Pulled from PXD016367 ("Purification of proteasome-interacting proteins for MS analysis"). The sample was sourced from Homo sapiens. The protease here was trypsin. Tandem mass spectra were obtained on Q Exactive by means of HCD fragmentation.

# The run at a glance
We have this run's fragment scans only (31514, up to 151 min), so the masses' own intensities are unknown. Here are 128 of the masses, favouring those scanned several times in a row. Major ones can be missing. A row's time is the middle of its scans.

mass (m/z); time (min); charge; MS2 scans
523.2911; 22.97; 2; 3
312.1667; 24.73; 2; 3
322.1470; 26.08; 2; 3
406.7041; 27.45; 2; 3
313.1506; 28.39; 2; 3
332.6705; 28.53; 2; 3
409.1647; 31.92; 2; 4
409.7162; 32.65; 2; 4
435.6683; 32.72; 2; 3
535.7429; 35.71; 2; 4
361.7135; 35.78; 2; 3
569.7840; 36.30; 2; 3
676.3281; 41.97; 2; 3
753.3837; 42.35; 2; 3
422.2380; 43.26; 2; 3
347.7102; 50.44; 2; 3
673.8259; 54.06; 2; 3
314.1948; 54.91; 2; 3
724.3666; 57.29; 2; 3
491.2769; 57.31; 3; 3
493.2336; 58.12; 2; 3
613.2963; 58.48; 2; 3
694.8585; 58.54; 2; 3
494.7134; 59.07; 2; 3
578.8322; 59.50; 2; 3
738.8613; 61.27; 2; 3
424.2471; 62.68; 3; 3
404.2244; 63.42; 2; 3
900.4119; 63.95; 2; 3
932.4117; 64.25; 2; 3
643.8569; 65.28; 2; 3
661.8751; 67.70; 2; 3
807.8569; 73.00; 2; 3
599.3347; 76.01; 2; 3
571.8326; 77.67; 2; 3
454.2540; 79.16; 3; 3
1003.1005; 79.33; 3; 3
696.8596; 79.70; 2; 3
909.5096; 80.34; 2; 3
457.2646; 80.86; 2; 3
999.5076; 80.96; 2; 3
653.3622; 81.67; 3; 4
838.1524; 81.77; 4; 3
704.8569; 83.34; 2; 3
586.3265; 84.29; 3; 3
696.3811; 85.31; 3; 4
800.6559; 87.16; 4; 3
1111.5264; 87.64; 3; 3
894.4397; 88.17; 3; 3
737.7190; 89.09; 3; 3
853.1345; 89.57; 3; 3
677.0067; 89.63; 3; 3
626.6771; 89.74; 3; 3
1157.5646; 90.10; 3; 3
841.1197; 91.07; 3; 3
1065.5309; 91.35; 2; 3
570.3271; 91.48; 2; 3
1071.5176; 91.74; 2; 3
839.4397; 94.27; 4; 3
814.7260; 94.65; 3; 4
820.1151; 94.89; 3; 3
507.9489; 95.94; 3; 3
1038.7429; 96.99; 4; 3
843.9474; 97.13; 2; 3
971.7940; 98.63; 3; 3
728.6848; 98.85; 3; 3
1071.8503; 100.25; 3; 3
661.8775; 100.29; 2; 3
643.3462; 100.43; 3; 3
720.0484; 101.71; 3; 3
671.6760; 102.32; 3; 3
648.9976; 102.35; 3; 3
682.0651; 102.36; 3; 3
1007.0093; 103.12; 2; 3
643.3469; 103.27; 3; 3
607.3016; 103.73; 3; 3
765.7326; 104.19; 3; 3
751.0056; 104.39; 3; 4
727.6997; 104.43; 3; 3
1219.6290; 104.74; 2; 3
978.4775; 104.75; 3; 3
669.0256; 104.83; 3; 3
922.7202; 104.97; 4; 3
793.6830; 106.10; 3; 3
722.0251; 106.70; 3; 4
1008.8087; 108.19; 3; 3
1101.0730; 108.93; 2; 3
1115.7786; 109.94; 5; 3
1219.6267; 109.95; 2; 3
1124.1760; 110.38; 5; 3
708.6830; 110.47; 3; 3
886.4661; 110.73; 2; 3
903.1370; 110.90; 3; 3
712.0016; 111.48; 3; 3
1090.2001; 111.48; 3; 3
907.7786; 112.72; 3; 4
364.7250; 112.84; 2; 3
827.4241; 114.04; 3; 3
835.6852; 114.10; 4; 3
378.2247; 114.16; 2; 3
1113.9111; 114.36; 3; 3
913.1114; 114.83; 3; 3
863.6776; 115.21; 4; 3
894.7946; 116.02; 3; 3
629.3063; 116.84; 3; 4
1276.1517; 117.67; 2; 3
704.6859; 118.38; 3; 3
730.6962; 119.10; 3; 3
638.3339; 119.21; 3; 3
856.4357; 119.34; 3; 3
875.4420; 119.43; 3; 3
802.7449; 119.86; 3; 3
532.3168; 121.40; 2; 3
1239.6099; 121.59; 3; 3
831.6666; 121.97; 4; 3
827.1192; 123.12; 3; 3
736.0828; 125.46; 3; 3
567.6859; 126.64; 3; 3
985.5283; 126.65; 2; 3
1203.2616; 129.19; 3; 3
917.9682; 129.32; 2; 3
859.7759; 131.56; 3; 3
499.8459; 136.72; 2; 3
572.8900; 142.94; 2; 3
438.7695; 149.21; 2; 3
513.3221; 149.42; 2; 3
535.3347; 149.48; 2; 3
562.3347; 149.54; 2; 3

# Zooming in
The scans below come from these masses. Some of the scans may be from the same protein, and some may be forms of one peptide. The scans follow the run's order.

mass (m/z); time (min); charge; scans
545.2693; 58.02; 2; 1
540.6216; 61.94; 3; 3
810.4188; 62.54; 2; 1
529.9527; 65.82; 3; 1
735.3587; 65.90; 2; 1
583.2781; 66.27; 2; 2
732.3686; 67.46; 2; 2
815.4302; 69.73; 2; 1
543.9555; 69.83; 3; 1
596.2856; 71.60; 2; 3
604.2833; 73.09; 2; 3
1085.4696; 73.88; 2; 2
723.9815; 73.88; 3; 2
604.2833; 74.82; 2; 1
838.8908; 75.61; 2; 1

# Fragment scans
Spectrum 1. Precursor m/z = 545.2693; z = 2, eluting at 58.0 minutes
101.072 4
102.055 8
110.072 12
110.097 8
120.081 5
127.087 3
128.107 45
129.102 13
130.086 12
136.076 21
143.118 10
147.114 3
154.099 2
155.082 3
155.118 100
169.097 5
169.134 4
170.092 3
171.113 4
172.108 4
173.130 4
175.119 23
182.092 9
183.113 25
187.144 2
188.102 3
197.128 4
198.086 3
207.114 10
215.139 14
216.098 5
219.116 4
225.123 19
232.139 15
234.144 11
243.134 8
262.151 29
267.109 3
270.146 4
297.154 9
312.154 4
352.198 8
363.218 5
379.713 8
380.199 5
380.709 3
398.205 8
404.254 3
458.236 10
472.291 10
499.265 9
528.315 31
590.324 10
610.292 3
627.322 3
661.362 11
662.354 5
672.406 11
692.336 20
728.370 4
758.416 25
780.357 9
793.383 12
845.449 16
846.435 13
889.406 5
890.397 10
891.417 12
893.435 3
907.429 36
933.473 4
Sequence: [Delta:H(2)C(2)]-GVNTFSPEGR - 75%
From: Proteasome subunit alpha type-5 (PSMA5, P28066), if the peptide is right
Assignments:
mz,ion
102.055,imm. E
120.081,imm. F
155.118,a2
175.119,y1
183.113,b2
232.139,y2
297.154,b3
398.205,b4
458.236,y4
692.336,y6
793.383,y7
889.406,y8-H2O
890.397,y8-NH3
907.429,y8

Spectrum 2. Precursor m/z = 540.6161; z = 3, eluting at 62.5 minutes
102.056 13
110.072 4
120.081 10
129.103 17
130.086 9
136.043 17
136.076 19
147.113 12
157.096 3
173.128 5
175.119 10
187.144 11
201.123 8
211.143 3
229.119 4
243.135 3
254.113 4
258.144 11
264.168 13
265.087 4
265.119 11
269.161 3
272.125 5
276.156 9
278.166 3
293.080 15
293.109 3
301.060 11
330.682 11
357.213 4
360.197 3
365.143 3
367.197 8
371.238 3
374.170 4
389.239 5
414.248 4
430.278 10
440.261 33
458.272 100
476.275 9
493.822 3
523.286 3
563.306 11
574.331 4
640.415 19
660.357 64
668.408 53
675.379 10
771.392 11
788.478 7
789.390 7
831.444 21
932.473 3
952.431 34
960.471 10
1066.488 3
Sequence: RITSPLM[Dioxidation]EPSSIEK - 90%
From: Proteasome subunit alpha type-5 (PSMA5, P28066)
Assignments:
mz,ion
102.056,imm. E
129.103,y1-H2O
130.086,y1-NH3
147.113,y1
173.128,int(SI-CO)
201.123,int(SI)
211.143,int(PL)
243.135,int(IE)
254.113,int(PSS-H2O)
258.144,y2-H2O
265.087,int(M[Dioxidation]E-CO)
269.161,b5-H2O^2
272.125,int(PSS)
276.156,y2
278.166,b5^2
293.080,int(M[Dioxidation]E)
330.682,y6^2
371.238,b3
389.239,y3
430.278,a4
440.261,b4-H2O
458.272,b4
476.275,y4
563.306,y5
640.415,a6
660.357,y6
668.408,b6
771.392,y7-H2O
789.390,y7
831.444,b7
952.431,y8
960.471,b8

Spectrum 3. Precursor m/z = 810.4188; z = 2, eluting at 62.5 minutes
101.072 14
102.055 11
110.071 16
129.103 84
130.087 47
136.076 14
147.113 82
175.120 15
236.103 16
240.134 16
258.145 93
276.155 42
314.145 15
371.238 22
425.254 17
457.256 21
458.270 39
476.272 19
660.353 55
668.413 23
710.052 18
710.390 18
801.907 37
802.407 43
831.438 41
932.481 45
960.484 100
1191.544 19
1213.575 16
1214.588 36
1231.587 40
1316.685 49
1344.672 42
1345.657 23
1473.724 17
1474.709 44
The same neutral mass as scan 2, in a different charge state and at about the same time. Shared peaks include scan 2's b4, b6, b7, b8, y1, y2, y4 and y6.
Sequence: RITSPLM[Dioxidation]EPSSIEK - 90%
From: Proteasome subunit alpha type-5 (PSMA5, P28066)
Assignments:
mz,ion
102.055,imm. E
129.103,y1-H2O
130.087,y1-NH3
147.113,y1
258.145,y2-H2O
276.155,y2
371.238,b3
458.270,b4
476.272,y4
660.353,y6
668.413,b6
801.907,prec-NH3^2
802.407,prec-NH3^2 13C
831.438,b7
932.481,a8
960.484,b8
1213.575,b11-H2O
1214.588,b11-NH3
1231.587,b11
1316.685,a12
1344.672,b12
1473.724,b13

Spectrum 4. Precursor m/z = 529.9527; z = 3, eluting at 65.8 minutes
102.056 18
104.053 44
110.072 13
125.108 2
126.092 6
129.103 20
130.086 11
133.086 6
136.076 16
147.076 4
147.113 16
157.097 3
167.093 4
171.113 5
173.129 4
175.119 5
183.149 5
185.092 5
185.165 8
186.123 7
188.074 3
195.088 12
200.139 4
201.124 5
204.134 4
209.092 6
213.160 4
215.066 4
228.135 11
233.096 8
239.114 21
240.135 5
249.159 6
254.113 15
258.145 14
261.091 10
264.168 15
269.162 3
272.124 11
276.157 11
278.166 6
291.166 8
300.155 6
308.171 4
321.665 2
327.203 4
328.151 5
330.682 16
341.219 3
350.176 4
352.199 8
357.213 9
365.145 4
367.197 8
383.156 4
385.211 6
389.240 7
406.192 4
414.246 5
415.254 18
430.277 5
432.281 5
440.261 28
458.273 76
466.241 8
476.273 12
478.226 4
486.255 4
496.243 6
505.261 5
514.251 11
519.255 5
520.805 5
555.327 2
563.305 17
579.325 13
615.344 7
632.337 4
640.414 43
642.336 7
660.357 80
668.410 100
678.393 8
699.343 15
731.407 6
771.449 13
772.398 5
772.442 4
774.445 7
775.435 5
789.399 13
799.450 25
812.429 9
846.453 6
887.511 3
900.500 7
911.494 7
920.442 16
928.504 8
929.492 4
Relative to scan 3, the neutral mass is about 31.99 Da lighter. Shared peaks include scan 3's b4, b6, y1, y2, y4 and y6. Moved by the same mass: scan 3's b7 to 799.450.
Sequence: RITSPLMEPSSIEK - 99%
From: Proteasome subunit alpha type-5 (PSMA5, P28066)
Assignments:
mz,ion
102.056,imm. E
104.053,imm. M
129.103,y1-H2O
130.086,y1-NH3
147.113,y1
157.097,int(SP-CO)
173.129,int(SI-CO)
185.092,int(SP)
186.123,b3^2
201.124,int(SI)
233.096,int(ME-CO)
254.113,int(PSS-H2O)
258.145,y2-H2O
261.091,int(ME)
269.162,b5-H2O^2
272.124,int(PSS)
276.157,y2
278.166,b5^2
330.682,y6^2
385.211,int(PSSI)
389.240,y3
430.277,a4
440.261,b4-H2O
458.273,b4
476.273,y4
514.251,int(PSSIE)
555.327,b5
563.305,y5
640.414,a6
660.357,y6
668.410,b6
789.399,y7
799.450,b7
920.442,y8

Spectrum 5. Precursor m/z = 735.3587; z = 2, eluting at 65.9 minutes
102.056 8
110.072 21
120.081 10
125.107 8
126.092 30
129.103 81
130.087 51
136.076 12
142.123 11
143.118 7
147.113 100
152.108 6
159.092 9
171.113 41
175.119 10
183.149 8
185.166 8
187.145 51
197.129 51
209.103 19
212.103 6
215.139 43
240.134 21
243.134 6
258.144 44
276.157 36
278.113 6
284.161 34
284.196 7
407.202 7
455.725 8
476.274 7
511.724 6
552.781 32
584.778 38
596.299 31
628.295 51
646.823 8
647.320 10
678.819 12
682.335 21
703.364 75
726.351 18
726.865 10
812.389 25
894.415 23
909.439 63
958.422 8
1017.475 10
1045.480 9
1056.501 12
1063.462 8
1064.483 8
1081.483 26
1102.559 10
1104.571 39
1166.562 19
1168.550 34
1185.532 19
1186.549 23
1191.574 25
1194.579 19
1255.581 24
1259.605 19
Against scan 4, this peptide measures about 118.13 Da lighter. The peaks in common include that scan's y1, y2 and y4.
Sequence: ITSPLM[Oxidation]EPSSIEK plus a sodium ion in place of a proton (+21.982 Da), site not determined - 90%
From: Proteasome subunit alpha type-5 (PSMA5, P28066)
Assignments:
mz,ion
102.056,imm. E
129.103,y1-H2O
130.087,y1-NH3
147.113,y1
187.145,a2
197.129,b2-H2O
215.139,b2
243.134,int(IE)
258.144,y2-H2O
276.157,y2
284.161,b3-H2O
476.274,y4
552.781,y10-CH4SO^2
584.778,y10^2
596.299,y11-CH4SO^2
628.295,y11^2
646.823,y12-CH4SO^2
647.320,y12-CH4SO^2 13C
678.819,y12^2
703.364,prec-CH4SO^2
726.351,prec-H2O^2
894.415,y8-CH4SO
958.422,y8
1063.462,b10-H2O
1081.483,b10
1168.550,y10
1194.579,b11
1255.581,y11
1259.605,b12-CH4SO

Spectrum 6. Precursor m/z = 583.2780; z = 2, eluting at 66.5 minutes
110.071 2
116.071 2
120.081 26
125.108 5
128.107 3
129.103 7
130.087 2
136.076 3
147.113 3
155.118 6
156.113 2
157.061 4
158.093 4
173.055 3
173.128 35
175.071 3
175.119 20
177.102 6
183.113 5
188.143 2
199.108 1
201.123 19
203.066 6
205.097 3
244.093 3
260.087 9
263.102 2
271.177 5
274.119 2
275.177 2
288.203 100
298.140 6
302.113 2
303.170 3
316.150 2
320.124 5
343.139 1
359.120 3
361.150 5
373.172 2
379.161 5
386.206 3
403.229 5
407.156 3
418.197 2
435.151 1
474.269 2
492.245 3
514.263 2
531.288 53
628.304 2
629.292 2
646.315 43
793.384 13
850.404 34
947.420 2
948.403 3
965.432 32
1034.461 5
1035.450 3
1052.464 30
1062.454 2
Sequence: LSDGDMTSALR - 99%
From: ATR-interacting protein (ATRIP, Q8WXE1)
Assignments:
mz,ion
158.093,y1-NH3
173.055,int(DG)
173.128,a2
175.071,int(SD-CO)
175.119,y1
183.113,b2-H2O
201.123,b2
203.066,int(SD)
260.087,int(SDG)
271.177,y2-NH3
288.203,y2
298.140,b3-H2O
316.150,b3
373.172,b4
435.151,int(DMTS)
793.384,y7
850.404,y8
947.420,y9-H2O
948.403,y9-NH3
965.432,y9
1034.461,y10-H2O
1035.450,y10-NH3
1052.464,y10

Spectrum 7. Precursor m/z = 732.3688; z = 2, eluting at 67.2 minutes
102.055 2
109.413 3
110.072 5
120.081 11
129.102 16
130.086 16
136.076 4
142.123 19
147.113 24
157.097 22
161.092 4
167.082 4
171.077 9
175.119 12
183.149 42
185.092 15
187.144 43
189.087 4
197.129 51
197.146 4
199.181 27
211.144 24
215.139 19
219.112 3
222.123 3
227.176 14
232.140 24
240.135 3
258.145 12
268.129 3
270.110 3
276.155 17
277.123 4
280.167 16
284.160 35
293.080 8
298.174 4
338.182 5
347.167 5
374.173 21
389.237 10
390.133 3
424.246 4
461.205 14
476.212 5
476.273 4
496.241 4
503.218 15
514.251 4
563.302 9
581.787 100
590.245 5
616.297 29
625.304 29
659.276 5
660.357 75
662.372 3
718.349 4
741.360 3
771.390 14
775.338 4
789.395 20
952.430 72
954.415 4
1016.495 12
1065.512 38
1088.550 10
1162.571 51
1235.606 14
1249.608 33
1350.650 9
Compared with scan 3, this peptide measures about 156.10 Da lighter. Shared peaks include that scan's y1, y2, y4 and y6. Moved by the same mass: scan 3's b3 to 215.139 (b2 here).
Sequence: ITSPLM[Dioxidation]EPSSIEK - 90%
From: Proteasome subunit alpha type-5 (PSMA5, P28066)
Assignments:
mz,ion
102.055,imm. E
129.102,y1-H2O
130.086,y1-NH3
147.113,y1
157.097,int(SP-CO)
161.092,int(TS-CO)
167.082,int(SP-H2O)
171.077,int(TS-H2O)
183.149,int(PL-CO)
185.092,int(SP)
187.144,a2
189.087,int(TS)
197.129,b2-H2O
211.144,int(PL)
215.139,b2
258.145,y2-H2O
276.155,y2
277.123,int(LM[Dioxidation])
280.167,int(SPL-H2O)
284.160,b3-H2O
293.080,int(M[Dioxidation]E)
298.174,int(SPL)
374.173,int(PLM[Dioxidation])
389.237,y3
390.133,int(M[Dioxidation]EP)
461.205,int(SPLM[Dioxidation])
476.273,y4
503.218,int(PLM[Dioxidation]E)
514.251,int(PSSIE)
563.302,y5
581.787,y10^2
616.297,y11-H2O^2
625.304,y11^2
660.357,y6
771.390,y7-H2O
789.395,y7
952.430,y8
1065.512,y9
1162.571,y10
1249.608,y11
1350.650,y12

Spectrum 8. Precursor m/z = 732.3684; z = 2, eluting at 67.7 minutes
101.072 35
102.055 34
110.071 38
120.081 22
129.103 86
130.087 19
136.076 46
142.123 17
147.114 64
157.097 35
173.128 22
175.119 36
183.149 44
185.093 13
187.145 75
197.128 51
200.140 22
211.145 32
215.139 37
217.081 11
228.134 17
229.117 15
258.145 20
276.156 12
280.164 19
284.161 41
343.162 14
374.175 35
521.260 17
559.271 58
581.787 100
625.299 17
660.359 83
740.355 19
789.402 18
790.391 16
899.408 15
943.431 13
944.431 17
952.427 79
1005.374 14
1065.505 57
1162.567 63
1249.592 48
The same precursor as scan 7. The peaks in common include that scan's y6, y7, y8, y9, y10, y10^2, y11 and y11^2.
Sequence: ITSPLM[Dioxidation]EPSSIEK - 90%
From: Proteasome subunit alpha type-5 (PSMA5, P28066)
Assignments:
mz,ion
102.055,imm. E
129.103,y1-H2O
130.087,y1-NH3
147.114,y1
157.097,int(SP-CO)
183.149,int(PL-CO)
185.093,int(SP)
187.145,a2
197.128,b2-H2O
211.145,int(PL)
215.139,b2
258.145,y2-H2O
276.156,y2
284.161,b3-H2O
374.175,int(PLM[Dioxidation])
581.787,y10^2
625.299,y11^2
660.359,y6
789.402,y7
952.427,y8
1065.505,y9
1162.567,y10
1249.592,y11

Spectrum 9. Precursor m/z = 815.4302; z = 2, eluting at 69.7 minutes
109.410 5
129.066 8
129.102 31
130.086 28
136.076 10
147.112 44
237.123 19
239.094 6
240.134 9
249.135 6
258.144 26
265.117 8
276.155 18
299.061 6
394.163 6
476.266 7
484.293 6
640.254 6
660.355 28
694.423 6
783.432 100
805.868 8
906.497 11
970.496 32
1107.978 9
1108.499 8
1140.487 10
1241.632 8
Against scan 4, the neutral mass is about 42.01 Da heavier. Shared peaks include scan 4's y1, y2, y4 and y6.
Sequence: [Delta:H(2)C(2)]-RITSPLM[Oxidation]EPSSIEK - 75%
From: Proteasome subunit alpha type-5 (PSMA5, P28066), if the peptide is right
Assignments:
mz,ion
129.102,y1-H2O
130.086,y1-NH3
147.112,y1
258.144,y2-H2O
276.155,y2
476.266,y4
484.293,b4
660.355,y6
694.423,b6
783.432,prec-CH4SO^2
906.497,b8-CH4SO
970.496,b8
1241.632,b11

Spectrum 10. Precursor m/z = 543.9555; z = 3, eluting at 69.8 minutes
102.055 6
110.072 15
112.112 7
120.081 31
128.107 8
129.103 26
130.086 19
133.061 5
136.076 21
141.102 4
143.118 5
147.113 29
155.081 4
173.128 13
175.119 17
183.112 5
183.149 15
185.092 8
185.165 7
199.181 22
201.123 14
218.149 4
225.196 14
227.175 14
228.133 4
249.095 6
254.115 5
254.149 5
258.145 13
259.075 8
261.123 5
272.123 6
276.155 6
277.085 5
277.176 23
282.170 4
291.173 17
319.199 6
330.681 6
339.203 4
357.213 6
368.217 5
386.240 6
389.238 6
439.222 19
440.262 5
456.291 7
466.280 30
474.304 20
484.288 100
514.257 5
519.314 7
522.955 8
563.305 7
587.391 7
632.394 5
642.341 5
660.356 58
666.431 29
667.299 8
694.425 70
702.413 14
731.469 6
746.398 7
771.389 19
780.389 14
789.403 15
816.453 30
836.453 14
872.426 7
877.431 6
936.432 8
Compared with scan 4, the neutral mass is about 42.01 Da heavier. Shared peaks include scan 4's y1, y2, y3, y5, y6, y6^2 and y7.
Sequence: [Delta:H(2)C(2)]-RITSPLM[Oxidation]EPSSIEK - 85%
From: Proteasome subunit alpha type-5 (PSMA5, P28066)
Assignments:
mz,ion
102.055,imm. E
129.103,y1-H2O
130.086,y1-NH3
147.113,y1
173.128,int(SI-CO)
183.112,int(SI-H2O)
185.092,int(SP)
201.123,int(SI)
254.115,int(PSS-H2O)
258.145,y2-H2O
259.075,int(M[Oxidation]E-H2O)
272.123,int(PSS)
276.155,y2
277.085,int(M[Oxidation]E)
282.170,b5-H2O^2
291.173,b5^2
330.681,y6^2
339.203,b6-NH3^2
389.238,y3
456.291,a4
466.280,b4-H2O
484.288,b4
563.305,y5
642.341,y6-H2O
660.356,y6
666.431,a6
694.425,b6
771.389,y7-H2O
789.403,y7
936.432,y8

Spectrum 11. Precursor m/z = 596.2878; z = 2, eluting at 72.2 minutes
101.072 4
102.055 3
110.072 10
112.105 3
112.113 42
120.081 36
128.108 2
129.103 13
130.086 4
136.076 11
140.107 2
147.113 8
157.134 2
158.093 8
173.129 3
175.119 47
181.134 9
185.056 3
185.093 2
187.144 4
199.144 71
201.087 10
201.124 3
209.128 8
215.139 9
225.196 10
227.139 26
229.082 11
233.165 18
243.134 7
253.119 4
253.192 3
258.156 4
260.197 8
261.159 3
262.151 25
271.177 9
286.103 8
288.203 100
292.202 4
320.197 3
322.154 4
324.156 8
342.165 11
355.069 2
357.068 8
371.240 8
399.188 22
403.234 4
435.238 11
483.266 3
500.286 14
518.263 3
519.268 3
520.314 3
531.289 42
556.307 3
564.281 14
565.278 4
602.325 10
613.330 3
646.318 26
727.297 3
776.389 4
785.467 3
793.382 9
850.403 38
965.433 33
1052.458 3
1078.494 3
Compared with scan 6, this peptide measures about 26.02 Da heavier. Recurring here: that scan's y1, y2, y7, y8, y9 and y10. Shifted by that mass: that scan's b2 to 227.139, b3 to 342.165, b4 to 399.188.
Sequence: [Delta:H(2)C(2)]-LSDGDMTSALR - 90%
From: ATR-interacting protein (ATRIP, Q8WXE1)
Assignments:
mz,ion
112.113,a1
140.107,b1
158.093,y1-NH3
175.119,y1
199.144,a2
209.128,b2-H2O
227.139,b2
271.177,y2-NH3
288.203,y2
324.156,b3-H2O
342.165,b3
399.188,b4
793.382,y7
850.403,y8
965.433,y9
1052.458,y10

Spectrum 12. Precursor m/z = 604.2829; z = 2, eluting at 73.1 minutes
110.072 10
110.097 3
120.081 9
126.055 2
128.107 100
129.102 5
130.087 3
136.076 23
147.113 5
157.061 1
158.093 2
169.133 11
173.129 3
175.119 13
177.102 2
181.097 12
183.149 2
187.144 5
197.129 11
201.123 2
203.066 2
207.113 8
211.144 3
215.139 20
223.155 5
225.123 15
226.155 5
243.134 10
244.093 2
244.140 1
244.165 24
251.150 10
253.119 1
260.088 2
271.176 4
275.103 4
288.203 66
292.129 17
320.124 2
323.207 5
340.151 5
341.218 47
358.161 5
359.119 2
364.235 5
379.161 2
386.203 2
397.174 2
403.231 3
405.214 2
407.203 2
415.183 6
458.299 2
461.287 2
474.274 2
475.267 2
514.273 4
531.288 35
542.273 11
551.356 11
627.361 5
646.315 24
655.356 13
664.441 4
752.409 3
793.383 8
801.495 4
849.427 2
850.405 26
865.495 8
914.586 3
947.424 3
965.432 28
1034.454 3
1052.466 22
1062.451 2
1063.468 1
Against scan 6, this peptide measures about 42.01 Da heavier. The peaks in common include that scan's y1, y2, y7, y8, y9 and y10. Shifted by that mass: scan 6's b2 to 243.134, b3 to 358.161, b4 to 415.183.
Sequence: [Acetyl]-LSDGDMTSALR - 85%
From: ATR-interacting protein (ATRIP, Q8WXE1)
Assignments:
mz,ion
128.107,a1
158.093,y1-NH3
175.119,y1
203.066,int(SD)
215.139,a2
225.123,b2-H2O
243.134,b2
260.088,int(SDG)
271.176,y2-NH3
288.203,y2
340.151,b3-H2O
358.161,b3
397.174,b4-H2O
415.183,b4
793.383,y7
850.405,y8
947.424,y9-H2O
965.432,y9
1034.454,y10-H2O
1052.466,y10

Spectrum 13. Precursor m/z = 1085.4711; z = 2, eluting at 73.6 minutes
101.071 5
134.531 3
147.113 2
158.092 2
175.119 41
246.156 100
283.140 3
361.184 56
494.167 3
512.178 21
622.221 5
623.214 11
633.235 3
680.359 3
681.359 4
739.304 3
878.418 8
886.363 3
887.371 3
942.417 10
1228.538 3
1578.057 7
Sequence: GPQLFHM[Oxidation]DPSGTFVQC[Trioxidation]DAR - 90%
From: Proteasome subunit alpha type-5 (PSMA5, P28066)
Assignments:
mz,ion
101.071,imm. Q
158.092,y1-NH3
175.119,y1
246.156,y2
283.140,b3
361.184,y3
494.167,y4-H2O
512.178,y4
622.221,y5-H2O
623.214,y5-NH3
680.359,b6
739.304,y6
878.418,b8-CH4SO
942.417,b8
1228.538,y11

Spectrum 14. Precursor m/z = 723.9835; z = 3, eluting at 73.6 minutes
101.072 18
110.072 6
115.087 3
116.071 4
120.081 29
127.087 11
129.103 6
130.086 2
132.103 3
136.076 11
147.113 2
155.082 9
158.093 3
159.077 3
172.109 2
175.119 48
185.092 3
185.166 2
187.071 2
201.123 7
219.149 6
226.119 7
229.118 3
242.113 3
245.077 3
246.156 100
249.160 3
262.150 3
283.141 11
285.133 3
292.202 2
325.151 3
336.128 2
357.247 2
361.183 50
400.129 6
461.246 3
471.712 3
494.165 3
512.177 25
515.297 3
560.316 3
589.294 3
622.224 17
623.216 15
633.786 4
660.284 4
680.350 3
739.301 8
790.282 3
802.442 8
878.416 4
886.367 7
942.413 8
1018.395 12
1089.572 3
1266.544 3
Same neutral mass as scan 13, at another charge and at about the same time. Recurring here: scan 13's b3, b6, b8, y1, y2, y3, y4 and y6.
Sequence: GPQLFHM[Oxidation]DPSGTFVQC[Trioxidation]DAR - 90%
From: Proteasome subunit alpha type-5 (PSMA5, P28066)
Assignments:
mz,ion
101.072,imm. Q
110.072,imm. H
120.081,imm. F
127.087,a2
155.082,b2
158.093,y1-NH3
159.077,int(GT)
175.119,y1
185.092,int(PS)
187.071,int(DA)
226.119,int(PQ)
242.113,int(PSG)
246.156,y2
283.141,b3
285.133,int(FH)
361.183,y3
400.129,int(HM[Oxidation]D)
471.712,b8^2
494.165,y4-H2O
512.177,y4
589.294,int(PSGTFV)
622.224,y5-H2O
623.216,y5-NH3
633.786,b12-H2O^2
680.350,b6
739.301,y6
878.416,b8-CH4SO
886.367,y7
942.413,b8
1266.544,b12-H2O

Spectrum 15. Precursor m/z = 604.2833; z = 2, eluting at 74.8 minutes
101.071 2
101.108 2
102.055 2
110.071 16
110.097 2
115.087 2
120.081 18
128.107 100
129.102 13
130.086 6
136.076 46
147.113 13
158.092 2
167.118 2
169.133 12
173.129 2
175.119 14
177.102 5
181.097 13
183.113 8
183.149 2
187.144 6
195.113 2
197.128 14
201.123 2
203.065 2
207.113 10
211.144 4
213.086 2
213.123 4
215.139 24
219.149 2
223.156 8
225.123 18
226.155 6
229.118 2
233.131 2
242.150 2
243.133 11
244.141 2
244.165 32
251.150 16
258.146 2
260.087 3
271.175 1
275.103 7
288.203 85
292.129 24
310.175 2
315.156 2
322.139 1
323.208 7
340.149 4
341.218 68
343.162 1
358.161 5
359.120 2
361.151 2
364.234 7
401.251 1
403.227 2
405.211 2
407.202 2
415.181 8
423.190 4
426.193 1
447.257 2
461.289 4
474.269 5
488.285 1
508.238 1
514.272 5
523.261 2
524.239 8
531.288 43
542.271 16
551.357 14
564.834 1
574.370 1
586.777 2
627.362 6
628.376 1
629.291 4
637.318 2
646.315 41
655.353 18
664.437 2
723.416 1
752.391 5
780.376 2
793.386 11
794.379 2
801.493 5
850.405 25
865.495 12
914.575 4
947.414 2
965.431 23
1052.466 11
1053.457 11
The same precursor as scan 12, but 2 min later. The peaks in common include that scan's b3, b4, y1, y2, y7, y8, y9 and y10.
Sequence: [Acetyl]-LSDGDMTSALR - 90%
From: ATR-interacting protein (ATRIP, Q8WXE1)
Assignments:
mz,ion
128.107,a1
158.092,y1-NH3
175.119,y1
215.139,a2
225.123,b2-H2O
243.133,b2
260.087,int(SDG)
271.175,y2-NH3
288.203,y2
340.149,b3-H2O
358.161,b3
415.181,b4
793.386,y7
850.405,y8
965.431,y9
1052.466,y10

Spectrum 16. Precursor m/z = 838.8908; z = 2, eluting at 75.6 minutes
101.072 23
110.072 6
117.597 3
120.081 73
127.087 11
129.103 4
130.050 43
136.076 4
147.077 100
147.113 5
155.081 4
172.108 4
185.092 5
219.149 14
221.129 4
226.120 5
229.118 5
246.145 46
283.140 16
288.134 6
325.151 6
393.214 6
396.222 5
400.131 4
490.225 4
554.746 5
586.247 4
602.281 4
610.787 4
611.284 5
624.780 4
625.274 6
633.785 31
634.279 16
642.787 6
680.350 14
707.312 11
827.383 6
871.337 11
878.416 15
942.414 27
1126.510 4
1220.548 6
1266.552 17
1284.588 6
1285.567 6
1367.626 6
Against scan 13, the neutral mass is about 493.16 Da lighter. Shared peaks include scan 13's b3, b6 and b8. Moved by the same mass: scan 13's y6 to 246.145 (y2 here).
Sequence: GPQLFHM[Oxidation]DPSGTFVQ - 99%
From: Proteasome subunit alpha type-5 (PSMA5, P28066)
Assignments:
mz,ion
101.072,imm. Q
110.072,imm. H
120.081,imm. F
127.087,a2
130.050,y1-NH3
147.077,y1
155.081,b2
185.092,int(PS)
226.120,int(PQ)
229.118,y2-NH3
246.145,y2
283.140,b3
393.214,y3
396.222,b4
400.131,int(HM[Oxidation]D)
554.746,b10-H2O^2
633.785,b12-H2O^2
634.279,b12-NH3^2
642.787,b12^2
680.350,b6
707.312,b13-H2O^2
827.383,b7
878.416,b8-CH4SO
942.414,b8
1126.510,b10
1266.552,b12-H2O

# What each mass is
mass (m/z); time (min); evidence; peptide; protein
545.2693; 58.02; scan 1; [Delta:H(2)C(2)]-GVNTFSPEGR (uncertain); PSMA5, if the peptide is right
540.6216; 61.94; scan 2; RITSPLM[Dioxidation]EPSSIEK; PSMA5
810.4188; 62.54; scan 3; RITSPLM[Dioxidation]EPSSIEK; PSMA5
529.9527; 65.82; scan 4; RITSPLMEPSSIEK; PSMA5
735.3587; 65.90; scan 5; ITSPLM[Oxidation]EPSSIEK and a sodium ion in place of a proton (+21.982 Da), position not fixed by the fragments; PSMA5
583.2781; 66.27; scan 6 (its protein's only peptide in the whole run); LSDGDMTSALR; ATRIP (rests on one peptide)
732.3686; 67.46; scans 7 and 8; ITSPLM[Dioxidation]EPSSIEK; PSMA5
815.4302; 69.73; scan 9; [Delta:H(2)C(2)]-RITSPLM[Oxidation]EPSSIEK (uncertain); PSMA5, if the peptide is right
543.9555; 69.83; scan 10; [Delta:H(2)C(2)]-RITSPLM[Oxidation]EPSSIEK; PSMA5
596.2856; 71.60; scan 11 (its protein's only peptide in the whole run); [Delta:H(2)C(2)]-LSDGDMTSALR; ATRIP (rests on one peptide)
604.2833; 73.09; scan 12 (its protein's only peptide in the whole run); [Acetyl]-LSDGDMTSALR; ATRIP (rests on one peptide)
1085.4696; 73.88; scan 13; GPQLFHM[Oxidation]DPSGTFVQC[Trioxidation]DAR; PSMA5
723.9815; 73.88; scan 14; GPQLFHM[Oxidation]DPSGTFVQC[Trioxidation]DAR; PSMA5
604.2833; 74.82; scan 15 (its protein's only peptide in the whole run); [Acetyl]-LSDGDMTSALR; ATRIP (rests on one peptide)
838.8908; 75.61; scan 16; GPQLFHM[Oxidation]DPSGTFVQ; PSMA5

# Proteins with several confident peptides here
- Scans 2, 3, 4, 5, 7, 8, 10, 13, 14 and 16: 4 peptides of Proteasome subunit alpha type-5 (PSMA5, P28066). These scans cover residues 53-66 and 150-168 of its 241 residues. Scans 1 and 9 may belong here too.